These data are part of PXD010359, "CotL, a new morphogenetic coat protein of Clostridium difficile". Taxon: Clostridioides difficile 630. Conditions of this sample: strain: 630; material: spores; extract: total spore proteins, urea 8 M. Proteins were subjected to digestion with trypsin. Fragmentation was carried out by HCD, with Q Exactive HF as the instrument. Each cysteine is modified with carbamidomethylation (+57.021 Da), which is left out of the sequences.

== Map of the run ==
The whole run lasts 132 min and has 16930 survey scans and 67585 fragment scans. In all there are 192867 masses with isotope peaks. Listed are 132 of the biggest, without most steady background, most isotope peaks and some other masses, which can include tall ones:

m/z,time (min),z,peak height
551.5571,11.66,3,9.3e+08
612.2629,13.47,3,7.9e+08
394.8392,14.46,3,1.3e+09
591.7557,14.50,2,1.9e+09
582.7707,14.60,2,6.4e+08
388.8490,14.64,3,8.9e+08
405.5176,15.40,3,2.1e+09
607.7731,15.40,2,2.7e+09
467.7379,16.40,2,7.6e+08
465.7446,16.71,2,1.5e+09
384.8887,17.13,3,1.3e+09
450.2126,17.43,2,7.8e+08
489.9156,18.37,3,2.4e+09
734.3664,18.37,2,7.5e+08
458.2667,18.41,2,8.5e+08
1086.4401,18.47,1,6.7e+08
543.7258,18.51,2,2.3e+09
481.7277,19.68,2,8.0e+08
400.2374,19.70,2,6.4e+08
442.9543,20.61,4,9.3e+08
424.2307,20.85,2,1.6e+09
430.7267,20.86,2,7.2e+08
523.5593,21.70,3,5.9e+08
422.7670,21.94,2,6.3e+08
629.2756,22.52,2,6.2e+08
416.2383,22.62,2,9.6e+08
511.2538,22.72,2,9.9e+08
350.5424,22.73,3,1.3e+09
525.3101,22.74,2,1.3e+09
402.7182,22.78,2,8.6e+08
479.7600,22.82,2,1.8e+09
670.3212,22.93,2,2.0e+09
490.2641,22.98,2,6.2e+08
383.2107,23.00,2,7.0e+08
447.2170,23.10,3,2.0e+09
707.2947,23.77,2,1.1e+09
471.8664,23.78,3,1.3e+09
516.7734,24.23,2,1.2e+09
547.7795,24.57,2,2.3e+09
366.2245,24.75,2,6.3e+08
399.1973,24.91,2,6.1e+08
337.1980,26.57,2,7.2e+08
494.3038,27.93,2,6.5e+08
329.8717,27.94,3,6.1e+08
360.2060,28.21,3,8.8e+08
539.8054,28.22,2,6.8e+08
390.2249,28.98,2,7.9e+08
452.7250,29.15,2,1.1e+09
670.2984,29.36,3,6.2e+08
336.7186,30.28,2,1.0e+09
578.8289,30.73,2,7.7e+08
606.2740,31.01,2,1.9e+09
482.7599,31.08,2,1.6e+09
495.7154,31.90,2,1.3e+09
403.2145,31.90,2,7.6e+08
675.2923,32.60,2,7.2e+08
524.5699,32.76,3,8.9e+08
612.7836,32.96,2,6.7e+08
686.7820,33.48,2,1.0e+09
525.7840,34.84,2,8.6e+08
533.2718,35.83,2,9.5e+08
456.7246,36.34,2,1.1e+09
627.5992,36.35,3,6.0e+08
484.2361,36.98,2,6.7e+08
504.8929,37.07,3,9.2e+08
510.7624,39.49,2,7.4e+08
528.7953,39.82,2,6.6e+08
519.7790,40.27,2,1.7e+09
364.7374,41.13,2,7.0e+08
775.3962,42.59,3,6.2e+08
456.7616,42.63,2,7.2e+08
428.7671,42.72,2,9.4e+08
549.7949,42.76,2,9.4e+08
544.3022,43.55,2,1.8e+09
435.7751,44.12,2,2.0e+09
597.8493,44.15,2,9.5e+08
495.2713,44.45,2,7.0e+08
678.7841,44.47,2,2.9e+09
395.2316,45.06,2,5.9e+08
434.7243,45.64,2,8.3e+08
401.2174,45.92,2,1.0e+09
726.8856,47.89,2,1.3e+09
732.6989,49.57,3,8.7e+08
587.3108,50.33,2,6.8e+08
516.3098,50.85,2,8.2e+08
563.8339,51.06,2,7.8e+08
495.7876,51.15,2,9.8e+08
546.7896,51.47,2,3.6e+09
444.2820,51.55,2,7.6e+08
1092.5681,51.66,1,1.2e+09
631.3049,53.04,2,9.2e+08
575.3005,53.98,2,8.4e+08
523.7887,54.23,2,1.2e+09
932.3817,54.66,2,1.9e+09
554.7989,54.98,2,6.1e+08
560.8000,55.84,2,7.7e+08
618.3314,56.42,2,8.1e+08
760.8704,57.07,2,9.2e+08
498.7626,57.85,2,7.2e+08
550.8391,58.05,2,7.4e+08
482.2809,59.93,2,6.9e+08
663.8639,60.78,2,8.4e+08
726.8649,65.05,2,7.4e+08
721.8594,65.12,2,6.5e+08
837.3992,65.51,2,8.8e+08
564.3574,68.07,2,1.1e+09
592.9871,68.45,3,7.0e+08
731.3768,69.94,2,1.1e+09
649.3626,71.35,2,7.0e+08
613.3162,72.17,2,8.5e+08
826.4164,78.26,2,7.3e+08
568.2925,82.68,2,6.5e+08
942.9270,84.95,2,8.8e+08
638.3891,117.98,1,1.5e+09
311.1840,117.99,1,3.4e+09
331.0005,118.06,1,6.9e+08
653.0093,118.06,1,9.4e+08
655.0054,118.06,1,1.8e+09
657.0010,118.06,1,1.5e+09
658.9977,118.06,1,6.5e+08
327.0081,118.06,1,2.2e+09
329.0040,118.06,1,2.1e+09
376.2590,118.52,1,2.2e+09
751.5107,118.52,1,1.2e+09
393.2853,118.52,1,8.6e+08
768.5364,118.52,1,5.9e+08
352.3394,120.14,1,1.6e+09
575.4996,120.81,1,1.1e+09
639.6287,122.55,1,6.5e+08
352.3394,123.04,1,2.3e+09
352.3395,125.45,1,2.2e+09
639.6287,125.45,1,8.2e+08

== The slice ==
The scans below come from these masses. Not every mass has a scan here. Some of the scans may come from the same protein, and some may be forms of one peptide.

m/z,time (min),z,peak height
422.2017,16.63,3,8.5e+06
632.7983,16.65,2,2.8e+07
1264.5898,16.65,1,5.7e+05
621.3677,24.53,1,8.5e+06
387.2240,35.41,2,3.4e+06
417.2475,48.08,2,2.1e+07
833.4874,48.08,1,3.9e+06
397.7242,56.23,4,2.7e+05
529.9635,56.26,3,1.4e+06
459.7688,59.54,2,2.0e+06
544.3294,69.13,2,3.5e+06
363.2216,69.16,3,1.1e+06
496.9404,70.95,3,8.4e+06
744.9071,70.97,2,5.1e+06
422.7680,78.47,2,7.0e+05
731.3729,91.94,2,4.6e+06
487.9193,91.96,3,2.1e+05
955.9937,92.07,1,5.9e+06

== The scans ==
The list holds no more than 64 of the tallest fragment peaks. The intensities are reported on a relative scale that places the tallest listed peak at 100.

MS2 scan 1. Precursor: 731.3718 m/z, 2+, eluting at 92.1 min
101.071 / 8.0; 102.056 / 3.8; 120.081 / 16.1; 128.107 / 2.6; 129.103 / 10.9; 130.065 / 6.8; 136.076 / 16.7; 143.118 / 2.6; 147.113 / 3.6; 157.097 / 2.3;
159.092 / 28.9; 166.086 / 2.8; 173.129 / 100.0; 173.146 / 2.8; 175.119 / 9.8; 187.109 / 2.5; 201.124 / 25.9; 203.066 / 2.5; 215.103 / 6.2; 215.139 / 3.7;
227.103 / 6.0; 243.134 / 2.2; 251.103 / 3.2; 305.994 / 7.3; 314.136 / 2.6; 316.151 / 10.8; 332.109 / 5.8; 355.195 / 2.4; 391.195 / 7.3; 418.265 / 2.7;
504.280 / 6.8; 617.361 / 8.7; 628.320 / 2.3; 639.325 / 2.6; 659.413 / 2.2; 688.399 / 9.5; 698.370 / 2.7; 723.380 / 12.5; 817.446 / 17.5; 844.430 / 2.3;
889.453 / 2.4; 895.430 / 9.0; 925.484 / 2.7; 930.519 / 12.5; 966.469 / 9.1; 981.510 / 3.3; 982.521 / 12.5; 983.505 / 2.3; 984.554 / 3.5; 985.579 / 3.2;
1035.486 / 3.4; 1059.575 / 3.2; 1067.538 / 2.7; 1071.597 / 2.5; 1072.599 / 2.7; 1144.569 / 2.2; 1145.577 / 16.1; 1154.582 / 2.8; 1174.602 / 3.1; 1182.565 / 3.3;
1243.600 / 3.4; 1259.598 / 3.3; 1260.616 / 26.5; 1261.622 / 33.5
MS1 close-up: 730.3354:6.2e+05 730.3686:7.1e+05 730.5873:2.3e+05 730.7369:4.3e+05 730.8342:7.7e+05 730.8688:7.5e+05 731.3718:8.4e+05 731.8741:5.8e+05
Putative peptide: SISDELEAIISER
Chance of being right: 0.99
Assigned peaks:
- immonium E, 102.056
- a2, 173.129
- y1, 175.119
- b2, 201.124
- int SD, 203.066
- int EL-CO, 215.139
- int EL, 243.134
- int ISD, 316.151
- int SDE, 332.109
- y3, 391.195
- y4, 504.280
- y5, 617.361
- y6, 688.399
- y7, 817.446
- y8, 930.519
- y9, 1059.575
- y10, 1174.602
- y11-H2O, 1243.600
- y11, 1261.622

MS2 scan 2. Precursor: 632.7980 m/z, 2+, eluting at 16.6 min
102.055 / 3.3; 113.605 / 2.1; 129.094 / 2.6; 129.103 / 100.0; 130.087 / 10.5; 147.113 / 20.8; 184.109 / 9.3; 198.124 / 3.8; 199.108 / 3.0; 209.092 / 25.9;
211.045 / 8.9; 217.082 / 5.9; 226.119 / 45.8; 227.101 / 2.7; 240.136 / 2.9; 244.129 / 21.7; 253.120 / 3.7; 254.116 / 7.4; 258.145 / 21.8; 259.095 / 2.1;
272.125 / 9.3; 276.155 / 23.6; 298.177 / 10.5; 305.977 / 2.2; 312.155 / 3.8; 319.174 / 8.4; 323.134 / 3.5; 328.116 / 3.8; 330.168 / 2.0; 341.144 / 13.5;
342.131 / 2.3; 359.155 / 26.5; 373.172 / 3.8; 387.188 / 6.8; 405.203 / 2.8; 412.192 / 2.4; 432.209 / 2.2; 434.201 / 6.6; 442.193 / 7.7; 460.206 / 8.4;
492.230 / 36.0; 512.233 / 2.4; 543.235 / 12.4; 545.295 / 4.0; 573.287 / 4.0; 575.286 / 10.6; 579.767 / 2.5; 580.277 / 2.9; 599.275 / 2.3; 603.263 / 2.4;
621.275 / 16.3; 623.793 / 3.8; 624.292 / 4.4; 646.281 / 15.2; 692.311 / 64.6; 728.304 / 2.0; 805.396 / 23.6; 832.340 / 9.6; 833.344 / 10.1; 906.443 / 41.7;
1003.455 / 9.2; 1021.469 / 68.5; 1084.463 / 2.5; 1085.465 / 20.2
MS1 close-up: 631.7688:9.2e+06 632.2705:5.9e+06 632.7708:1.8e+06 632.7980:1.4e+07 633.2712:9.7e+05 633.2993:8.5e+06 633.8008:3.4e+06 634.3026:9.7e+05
Putative peptide: DKDTIAESEEK
Chance of being right: 0.99
Assigned peaks:
- immonium E, 102.055
- y1-H2O, 129.103
- y1-NH3, 130.087
- y1, 147.113
- int DT, 217.082
- b2-H2O, 226.119
- b2-NH3, 227.101
- b2, 244.129
- y2-H2O, 258.145
- int EE, 259.095
- y2, 276.155
- int DTI-H2O, 312.155
- int DTI, 330.168
- b3-H2O, 341.144
- b3-NH3, 342.131
- b3, 359.155
- b7++, 387.188
- y3, 405.203
- a4, 432.209
- b4-H2O, 442.193
- b4, 460.206
- y4, 492.230
- a5, 545.295
- b5, 573.287
- y10++, 575.286
- y5-H2O, 603.263
- y5, 621.275
- precursor-H2O++, 623.793
- precursor-NH3++, 624.292
- y6, 692.311
- y7, 805.396
- y8, 906.443
- y9-H2O, 1003.455
- y9, 1021.469

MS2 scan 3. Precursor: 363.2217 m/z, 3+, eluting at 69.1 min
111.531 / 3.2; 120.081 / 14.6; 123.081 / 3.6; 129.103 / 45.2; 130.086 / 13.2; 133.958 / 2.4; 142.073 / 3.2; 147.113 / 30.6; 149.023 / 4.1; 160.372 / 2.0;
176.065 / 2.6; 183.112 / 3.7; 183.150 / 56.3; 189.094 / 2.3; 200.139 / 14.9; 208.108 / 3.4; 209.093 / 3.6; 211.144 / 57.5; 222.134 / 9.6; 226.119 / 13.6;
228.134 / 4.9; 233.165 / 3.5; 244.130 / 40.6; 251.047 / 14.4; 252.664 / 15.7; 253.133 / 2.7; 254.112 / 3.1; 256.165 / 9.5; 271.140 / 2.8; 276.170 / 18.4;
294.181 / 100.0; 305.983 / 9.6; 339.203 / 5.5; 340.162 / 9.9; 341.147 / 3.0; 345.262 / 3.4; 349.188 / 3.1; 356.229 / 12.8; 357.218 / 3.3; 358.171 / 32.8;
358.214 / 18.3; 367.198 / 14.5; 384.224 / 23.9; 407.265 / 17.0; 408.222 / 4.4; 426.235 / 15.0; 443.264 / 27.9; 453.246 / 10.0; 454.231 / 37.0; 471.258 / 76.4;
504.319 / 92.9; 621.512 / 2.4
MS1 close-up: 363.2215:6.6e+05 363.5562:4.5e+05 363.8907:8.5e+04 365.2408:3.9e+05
Putative peptide: DKNILPLFK
Chance of being right: 0.99
Assigned peaks:
- immonium F, 120.081
- y1-H2O, 129.103
- y1-NH3, 130.086
- y1, 147.113
- int LP-CO, 183.150
- int NI-CO, 200.139
- int LP, 211.144
- b2-H2O, 226.119
- int NI, 228.134
- b2, 244.130
- y4++, 252.664
- y2-H2O, 276.170
- y2, 294.181
- b3-H2O, 340.162
- b3-NH3, 341.147
- int KNI, 356.229
- precursor-H2O+++, 357.218
- b3, 358.171
- int PLF, 358.214
- y3, 407.265
- a4, 443.264
- b4-H2O, 453.246
- b4-NH3, 454.231
- b4, 471.258
- y4, 504.319

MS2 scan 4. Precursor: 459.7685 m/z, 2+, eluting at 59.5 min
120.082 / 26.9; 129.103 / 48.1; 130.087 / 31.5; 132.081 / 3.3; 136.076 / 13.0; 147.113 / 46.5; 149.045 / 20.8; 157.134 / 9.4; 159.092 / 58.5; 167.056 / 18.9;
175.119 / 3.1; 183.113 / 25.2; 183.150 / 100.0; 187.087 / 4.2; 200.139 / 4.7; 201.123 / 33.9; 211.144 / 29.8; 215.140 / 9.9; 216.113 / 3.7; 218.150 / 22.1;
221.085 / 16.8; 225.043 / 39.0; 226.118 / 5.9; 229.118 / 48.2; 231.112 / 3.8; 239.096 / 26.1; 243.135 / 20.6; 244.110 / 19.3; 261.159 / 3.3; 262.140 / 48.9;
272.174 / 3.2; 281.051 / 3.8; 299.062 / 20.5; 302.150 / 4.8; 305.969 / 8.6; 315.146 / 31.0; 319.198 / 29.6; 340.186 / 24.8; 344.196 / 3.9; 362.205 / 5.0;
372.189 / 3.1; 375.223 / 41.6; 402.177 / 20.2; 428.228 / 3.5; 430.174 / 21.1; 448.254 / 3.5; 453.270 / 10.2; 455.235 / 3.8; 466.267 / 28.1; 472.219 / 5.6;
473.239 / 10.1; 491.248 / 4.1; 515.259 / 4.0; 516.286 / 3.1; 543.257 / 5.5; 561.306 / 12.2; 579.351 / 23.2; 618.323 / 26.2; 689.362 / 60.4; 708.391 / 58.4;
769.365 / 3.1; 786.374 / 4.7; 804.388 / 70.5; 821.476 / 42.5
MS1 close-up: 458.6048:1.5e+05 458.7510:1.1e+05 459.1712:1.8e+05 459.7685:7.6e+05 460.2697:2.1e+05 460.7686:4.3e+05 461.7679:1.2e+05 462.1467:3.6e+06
Putative peptide: PLEIFTAK
Chance of being right: 0.99
Assigned peaks:
- immonium F, 120.082
- y1-H2O, 129.103
- y1-NH3, 130.087
- y1, 147.113
- a2, 183.150
- y2-H2O, 200.139
- y2-NH3, 201.123
- b2, 211.144
- y2, 218.150
- y3, 319.198
- b3, 340.186
- int IFT-H2O, 344.196
- int IFT, 362.205
- y4-H2O, 448.254
- b4, 453.270
- y4, 466.267
- int EIFT, 491.248
- y5, 579.351
- y6, 708.391
- y7, 821.476

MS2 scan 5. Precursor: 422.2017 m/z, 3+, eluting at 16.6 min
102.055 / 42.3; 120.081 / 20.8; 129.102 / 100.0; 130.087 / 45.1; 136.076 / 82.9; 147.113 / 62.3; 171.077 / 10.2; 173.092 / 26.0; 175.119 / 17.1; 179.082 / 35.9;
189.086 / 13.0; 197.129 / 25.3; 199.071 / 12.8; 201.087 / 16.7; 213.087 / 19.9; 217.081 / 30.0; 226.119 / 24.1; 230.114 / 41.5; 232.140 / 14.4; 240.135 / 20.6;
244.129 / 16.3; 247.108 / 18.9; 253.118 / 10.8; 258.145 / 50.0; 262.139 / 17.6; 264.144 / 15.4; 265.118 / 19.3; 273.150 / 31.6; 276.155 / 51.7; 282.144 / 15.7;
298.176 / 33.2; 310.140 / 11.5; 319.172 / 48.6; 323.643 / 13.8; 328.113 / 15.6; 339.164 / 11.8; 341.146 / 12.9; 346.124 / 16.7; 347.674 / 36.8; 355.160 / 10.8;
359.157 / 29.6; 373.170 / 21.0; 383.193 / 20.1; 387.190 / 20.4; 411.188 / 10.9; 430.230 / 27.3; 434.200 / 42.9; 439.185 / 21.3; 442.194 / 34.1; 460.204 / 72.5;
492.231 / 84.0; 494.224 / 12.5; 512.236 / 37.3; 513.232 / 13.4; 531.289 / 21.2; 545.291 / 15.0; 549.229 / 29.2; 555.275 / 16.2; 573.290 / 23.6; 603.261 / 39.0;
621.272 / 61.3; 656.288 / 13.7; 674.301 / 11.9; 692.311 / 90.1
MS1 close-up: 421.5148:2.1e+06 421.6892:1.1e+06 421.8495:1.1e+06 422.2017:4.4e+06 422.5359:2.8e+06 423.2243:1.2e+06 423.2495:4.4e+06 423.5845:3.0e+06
The same neutral mass as scan 2, in a different charge state and at about the same time. The peaks in common include scan 2's b4, b5, b7++, y1, y2, y4, y5 and y6.
Putative peptide: DKDTIAESEEK
Chance of being right: 0.99
Assigned peaks:
- immonium E, 102.055
- y1-H2O, 129.102
- y1-NH3, 130.087
- y1, 147.113
- b3-H2O++, 171.077
- b2-H2O, 226.119
- b2, 244.129
- y2-H2O, 258.145
- y2, 276.155
- int ESE-H2O, 328.113
- b3-H2O, 341.146
- int ESE, 346.124
- b3, 359.157
- b7++, 387.190
- b4-H2O, 442.194
- b4, 460.204
- y4, 492.231
- a5, 545.291
- b5-H2O, 555.275
- b5, 573.290
- y5-H2O, 603.261
- y5, 621.272
- y6-H2O, 674.301
- y6, 692.311

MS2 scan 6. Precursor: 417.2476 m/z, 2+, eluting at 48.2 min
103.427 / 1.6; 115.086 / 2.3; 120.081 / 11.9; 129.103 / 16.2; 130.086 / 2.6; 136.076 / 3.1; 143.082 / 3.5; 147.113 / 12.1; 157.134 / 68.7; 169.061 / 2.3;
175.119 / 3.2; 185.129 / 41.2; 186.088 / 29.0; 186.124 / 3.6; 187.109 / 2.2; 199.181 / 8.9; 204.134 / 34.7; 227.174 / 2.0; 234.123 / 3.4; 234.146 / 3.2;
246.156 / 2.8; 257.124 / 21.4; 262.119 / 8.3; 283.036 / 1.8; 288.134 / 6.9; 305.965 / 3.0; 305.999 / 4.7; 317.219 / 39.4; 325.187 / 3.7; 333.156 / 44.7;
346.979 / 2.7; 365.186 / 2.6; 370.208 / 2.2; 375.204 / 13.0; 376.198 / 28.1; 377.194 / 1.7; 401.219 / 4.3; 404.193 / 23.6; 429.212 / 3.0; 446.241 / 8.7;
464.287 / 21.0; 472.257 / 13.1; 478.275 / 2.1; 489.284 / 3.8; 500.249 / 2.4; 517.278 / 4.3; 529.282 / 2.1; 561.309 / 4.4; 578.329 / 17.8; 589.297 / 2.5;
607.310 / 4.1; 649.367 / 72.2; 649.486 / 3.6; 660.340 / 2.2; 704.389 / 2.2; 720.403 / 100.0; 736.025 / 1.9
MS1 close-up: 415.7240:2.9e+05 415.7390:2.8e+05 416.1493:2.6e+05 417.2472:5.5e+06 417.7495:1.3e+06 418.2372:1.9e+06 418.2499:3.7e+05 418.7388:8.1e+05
Putative peptide: IAANFLGK
Chance of being right: 0.99
Assigned peaks:
- int AA-CO, 115.086
- immonium F, 120.081
- y1-H2O, 129.103
- y1-NH3, 130.086
- int AA, 143.082
- y1, 147.113
- a2, 157.134
- b2, 185.129
- int AN, 186.088
- y2-H2O, 186.124
- y2-NH3, 187.109
- y2, 204.134
- int NF-CO, 234.123
- int AAN, 257.124
- int NF, 262.119
- y3, 317.219
- y6++, 325.187
- int ANF, 333.156
- b4, 370.208
- int NFL, 375.204
- int AANF, 404.193
- int ANFL, 446.241
- y4, 464.287
- a5, 489.284
- b5-NH3, 500.249
- b5, 517.278
- y5-NH3, 561.309
- y5, 578.329
- y6, 649.367
- y7, 720.403

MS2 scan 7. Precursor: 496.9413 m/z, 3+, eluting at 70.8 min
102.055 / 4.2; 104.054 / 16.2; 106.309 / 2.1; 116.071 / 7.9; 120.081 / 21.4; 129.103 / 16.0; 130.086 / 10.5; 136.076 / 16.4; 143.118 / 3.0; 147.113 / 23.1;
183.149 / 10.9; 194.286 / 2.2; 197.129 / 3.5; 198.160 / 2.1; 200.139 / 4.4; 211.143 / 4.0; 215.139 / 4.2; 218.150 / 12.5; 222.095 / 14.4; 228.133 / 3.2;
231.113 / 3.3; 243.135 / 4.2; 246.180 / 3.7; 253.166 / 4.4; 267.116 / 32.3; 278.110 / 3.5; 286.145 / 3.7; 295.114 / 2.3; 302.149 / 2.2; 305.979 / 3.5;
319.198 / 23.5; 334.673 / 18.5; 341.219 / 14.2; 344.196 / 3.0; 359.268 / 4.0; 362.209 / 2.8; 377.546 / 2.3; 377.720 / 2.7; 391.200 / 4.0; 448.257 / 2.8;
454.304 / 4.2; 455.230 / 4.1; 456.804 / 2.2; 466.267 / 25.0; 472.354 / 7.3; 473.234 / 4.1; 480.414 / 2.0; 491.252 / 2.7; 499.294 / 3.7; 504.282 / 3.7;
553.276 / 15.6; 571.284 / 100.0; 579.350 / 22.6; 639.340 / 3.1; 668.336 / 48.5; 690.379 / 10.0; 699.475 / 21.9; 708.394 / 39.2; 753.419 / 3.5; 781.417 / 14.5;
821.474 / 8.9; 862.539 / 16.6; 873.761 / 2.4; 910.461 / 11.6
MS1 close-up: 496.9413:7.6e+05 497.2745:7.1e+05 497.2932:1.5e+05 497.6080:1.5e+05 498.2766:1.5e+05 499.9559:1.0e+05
Compared with scan 4, this peptide measures about 570.28 Da heavier. The peaks in common include scan 4's y1, y2, y3, y4, y5, y6 and y7. Moved by the same mass: scan 4's b2 to 781.417 (b7 here), b3 to 910.461 (b8 here).
Putative peptide: IREGDPLEIFTAK
Chance of being right: 0.99
Assigned peaks:
- immonium E, 102.055
- immonium F, 120.081
- y1-H2O, 129.103
- y1-NH3, 130.086
- y1, 147.113
- int PL-CO, 183.149
- y2-H2O, 200.139
- int PL, 211.143
- int LE-CO, 215.139
- y2, 218.150
- int LE, 243.135
- b2-NH3, 253.166
- b5++, 286.145
- y3, 319.198
- b6++, 334.673
- int IFT-H2O, 344.196
- int IFT, 362.209
- y4-H2O, 448.257
- y4, 466.267
- int EIFT, 491.252
- b5-H2O, 553.276
- b5, 571.284
- y5, 579.350
- b6, 668.336
- y6-H2O, 690.379
- y6, 708.394
- b7, 781.417
- y7, 821.474
- b8, 910.461

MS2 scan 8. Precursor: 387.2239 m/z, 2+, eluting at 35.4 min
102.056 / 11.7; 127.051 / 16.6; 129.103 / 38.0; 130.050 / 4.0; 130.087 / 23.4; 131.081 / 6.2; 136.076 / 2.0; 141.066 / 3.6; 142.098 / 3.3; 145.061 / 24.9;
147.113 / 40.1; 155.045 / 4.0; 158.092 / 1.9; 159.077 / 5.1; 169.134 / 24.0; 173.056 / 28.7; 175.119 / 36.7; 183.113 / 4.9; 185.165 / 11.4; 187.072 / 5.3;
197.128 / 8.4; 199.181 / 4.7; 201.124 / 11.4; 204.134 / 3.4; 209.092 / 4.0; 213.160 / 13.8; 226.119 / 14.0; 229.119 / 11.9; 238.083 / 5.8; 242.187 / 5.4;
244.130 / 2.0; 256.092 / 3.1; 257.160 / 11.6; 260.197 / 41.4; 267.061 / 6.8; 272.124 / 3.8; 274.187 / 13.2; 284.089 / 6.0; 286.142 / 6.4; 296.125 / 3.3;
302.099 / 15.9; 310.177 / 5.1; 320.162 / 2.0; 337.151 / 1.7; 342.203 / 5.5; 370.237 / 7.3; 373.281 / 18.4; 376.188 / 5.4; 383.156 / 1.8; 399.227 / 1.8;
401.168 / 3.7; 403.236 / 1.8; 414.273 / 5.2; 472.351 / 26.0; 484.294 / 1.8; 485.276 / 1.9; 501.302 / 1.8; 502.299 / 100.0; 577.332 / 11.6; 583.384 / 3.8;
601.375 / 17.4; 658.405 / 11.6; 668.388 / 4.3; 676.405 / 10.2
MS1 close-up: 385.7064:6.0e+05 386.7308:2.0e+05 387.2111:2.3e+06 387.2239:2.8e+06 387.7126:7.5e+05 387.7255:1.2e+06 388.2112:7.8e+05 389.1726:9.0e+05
Putative peptide: DGEVILK
Chance of being right: 0.99
Assigned peaks:
- immonium E, 102.056
- y1-H2O, 129.103
- y1-NH3, 130.087
- a2, 145.061
- y1, 147.113
- b2-H2O, 155.045
- b2, 173.056
- y2-H2O, 242.187
- y2, 260.197
- b3-H2O, 284.089
- int GEV, 286.142
- b3, 302.099
- int EVI, 342.203
- y3, 373.281
- b4-H2O, 383.156
- int GEVI, 399.227
- b4, 401.168
- y4, 472.351
- y5-H2O, 583.384

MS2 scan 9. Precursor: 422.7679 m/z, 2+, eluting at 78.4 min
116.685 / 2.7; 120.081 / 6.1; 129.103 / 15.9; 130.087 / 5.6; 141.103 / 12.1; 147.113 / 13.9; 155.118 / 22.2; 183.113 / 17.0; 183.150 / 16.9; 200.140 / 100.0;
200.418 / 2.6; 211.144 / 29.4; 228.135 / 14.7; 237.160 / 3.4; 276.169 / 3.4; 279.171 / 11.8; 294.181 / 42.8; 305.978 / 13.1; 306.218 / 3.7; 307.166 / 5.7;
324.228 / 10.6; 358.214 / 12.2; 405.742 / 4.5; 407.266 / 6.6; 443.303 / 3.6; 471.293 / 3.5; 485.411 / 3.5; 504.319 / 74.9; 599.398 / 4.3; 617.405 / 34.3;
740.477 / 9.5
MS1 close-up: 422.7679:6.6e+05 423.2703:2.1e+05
Relative to scan 3, this peptide measures about 243.12 Da lighter. The peaks in common include scan 3's y1, y2, y3 and y4. Shifted by that mass: scan 3's b4 to 228.135 (b2 here).
Putative peptide: NILPLFK
Chance of being right: 0.95
Assigned peaks:
- immonium F, 120.081
- y1-H2O, 129.103
- y1-NH3, 130.087
- y1, 147.113
- int LP-CO, 183.150
- a2, 200.140
- int LP, 211.144
- b2, 228.135
- y2-H2O, 276.169
- y2, 294.181
- int ILP, 324.228
- int PLF, 358.214
- y3, 407.266
- y4, 504.319
- y5, 617.405

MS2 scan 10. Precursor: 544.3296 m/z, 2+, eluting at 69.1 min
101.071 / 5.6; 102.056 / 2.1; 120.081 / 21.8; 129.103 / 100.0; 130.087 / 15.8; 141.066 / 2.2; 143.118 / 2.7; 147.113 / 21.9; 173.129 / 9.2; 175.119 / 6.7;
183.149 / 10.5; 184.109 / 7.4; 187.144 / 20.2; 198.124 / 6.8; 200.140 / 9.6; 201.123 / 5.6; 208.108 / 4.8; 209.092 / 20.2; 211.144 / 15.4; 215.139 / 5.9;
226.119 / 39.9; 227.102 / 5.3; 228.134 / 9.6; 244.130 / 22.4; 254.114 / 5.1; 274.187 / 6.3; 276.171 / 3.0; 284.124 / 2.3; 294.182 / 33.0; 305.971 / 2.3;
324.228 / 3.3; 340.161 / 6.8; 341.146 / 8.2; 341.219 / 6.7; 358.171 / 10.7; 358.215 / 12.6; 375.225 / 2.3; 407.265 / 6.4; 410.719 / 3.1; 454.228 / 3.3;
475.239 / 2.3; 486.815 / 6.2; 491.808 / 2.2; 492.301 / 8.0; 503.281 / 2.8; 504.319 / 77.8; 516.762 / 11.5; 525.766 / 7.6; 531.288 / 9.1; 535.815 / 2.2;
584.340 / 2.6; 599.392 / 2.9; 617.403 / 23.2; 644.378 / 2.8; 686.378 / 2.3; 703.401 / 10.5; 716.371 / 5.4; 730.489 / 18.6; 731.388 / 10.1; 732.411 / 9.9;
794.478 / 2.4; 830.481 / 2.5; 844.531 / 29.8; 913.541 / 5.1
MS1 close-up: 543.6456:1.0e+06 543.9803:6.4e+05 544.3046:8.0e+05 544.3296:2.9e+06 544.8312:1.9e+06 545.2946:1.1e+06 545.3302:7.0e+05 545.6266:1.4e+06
Same neutral mass as scan 3, at another charge and at about the same time. Recurring here: scan 3's b2, b3, y1, y2, y3 and y4.
Putative peptide: DKNILPLFK
Chance of being right: 0.99
Assigned peaks:
- immonium F, 120.081
- y1-H2O, 129.103
- y1-NH3, 130.087
- y1, 147.113
- int LP-CO, 183.149
- int NI-CO, 200.140
- int LP, 211.144
- b2-H2O, 226.119
- b2-NH3, 227.102
- int NI, 228.134
- b2, 244.130
- y2-H2O, 276.171
- y2, 294.182
- int ILP, 324.228
- b3-H2O, 340.161
- b3-NH3, 341.146
- int NIL, 341.219
- b3, 358.171
- int PLF, 358.215
- y3, 407.265
- b4-NH3, 454.228
- y8++, 486.815
- y4, 504.319
- precursor-NH3++, 535.815
- b5, 584.340
- y5, 617.403
- y6, 730.489
- b7, 794.478
- y7, 844.531
Looks chimeric with: ADTKPHVAETLPPISLQLDK [z=4] - y3 375.225, y4 503.281, y6 703.401, y8 913.541

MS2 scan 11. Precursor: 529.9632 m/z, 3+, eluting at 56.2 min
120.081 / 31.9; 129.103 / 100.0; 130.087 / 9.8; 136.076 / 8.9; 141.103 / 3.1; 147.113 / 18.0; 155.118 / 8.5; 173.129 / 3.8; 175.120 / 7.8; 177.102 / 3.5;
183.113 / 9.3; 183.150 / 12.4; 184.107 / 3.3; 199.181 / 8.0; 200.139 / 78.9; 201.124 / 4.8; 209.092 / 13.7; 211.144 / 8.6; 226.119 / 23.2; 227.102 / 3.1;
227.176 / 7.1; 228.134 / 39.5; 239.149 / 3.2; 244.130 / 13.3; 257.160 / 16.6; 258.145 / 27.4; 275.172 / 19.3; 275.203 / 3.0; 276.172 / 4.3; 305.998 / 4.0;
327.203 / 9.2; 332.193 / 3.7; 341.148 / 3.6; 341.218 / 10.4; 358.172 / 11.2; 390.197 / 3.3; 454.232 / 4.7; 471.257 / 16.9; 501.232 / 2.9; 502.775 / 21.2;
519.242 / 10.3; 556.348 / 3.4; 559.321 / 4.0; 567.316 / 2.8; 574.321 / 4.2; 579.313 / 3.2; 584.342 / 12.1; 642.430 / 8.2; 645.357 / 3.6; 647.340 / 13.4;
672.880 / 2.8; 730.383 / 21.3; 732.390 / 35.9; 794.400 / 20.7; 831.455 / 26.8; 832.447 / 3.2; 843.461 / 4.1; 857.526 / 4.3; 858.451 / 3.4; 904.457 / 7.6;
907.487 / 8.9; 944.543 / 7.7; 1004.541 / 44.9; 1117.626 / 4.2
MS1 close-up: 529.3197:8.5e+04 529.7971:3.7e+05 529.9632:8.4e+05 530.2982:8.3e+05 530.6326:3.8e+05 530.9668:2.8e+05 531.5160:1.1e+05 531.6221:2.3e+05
Relative to scan 10, the neutral mass is about 500.22 Da heavier. Shared peaks include scan 10's b2, b3, b5 and y1. Shifted by that mass: that scan's y2 to 794.400 (y6 here), y3 to 907.487 (y7 here), y4 to 1004.541 (y8 here), y5 to 1117.626 (y9 here).
Putative peptide: DKNILPLFKEDQK
Chance of being right: 0.99
Assigned peaks:
- immonium F, 120.081
- y1-H2O, 129.103
- y1-NH3, 130.087
- y1, 147.113
- b2-H2O, 226.119
- b2-NH3, 227.102
- b2, 244.130
- y2-H2O, 257.160
- y2-NH3, 258.145
- y2, 275.172
- b6-H2O++, 332.193
- b3-NH3, 341.148
- int NIL, 341.218
- b3, 358.172
- y3, 390.197
- b4-NH3, 454.232
- b4, 471.257
- y4-H2O, 501.232
- y8++, 502.775
- y4, 519.242
- a5, 556.348
- y9++, 559.321
- b5-NH3, 567.316
- b5, 584.342
- y5, 647.340
- y11++, 672.880
- y6, 794.400
- y7, 907.487
- y8, 1004.541
- y9, 1117.626
Looks chimeric with: NLVSALENAK [z=2] - b2 228.134, b3 327.203, y5 574.321, y6 645.357, y7 732.390, y8 831.455, y9 944.543

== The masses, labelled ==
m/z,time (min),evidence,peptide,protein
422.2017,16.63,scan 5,DKDTIAESEEK,spoVT
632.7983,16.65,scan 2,DKDTIAESEEK,spoVT
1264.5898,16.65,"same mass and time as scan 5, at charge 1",DKDTIAESEEK,spoVT
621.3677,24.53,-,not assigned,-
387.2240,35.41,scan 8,DGEVILK,spoVT
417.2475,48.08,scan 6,IAANFLGK,spoVT
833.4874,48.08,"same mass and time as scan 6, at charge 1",IAANFLGK,spoVT
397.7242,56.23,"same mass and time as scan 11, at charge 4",DKNILPLFKEDQK,spoVT
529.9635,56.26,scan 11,DKNILPLFKEDQK,spoVT
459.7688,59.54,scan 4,PLEIFTAK,spoVT
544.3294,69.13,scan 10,DKNILPLFK,spoVT
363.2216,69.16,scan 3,DKNILPLFK,spoVT
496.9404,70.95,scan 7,IREGDPLEIFTAK,spoVT
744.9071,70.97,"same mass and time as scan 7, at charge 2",IREGDPLEIFTAK,spoVT
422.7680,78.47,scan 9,NILPLFK,spoVT
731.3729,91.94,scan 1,SISDELEAIISER,spoVT
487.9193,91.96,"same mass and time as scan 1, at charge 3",SISDELEAIISER,spoVT
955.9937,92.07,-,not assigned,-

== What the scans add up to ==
- Scans 1, 2, 3, 4, 5, 6, 7, 8, 9, 10 and 11: 9 peptides of Stage V sporulation protein T (spoVT, Q180Z9). These scans cover residues 28-47, 97-109, 116-128, 155-165 and 169-176 of its 179 residues.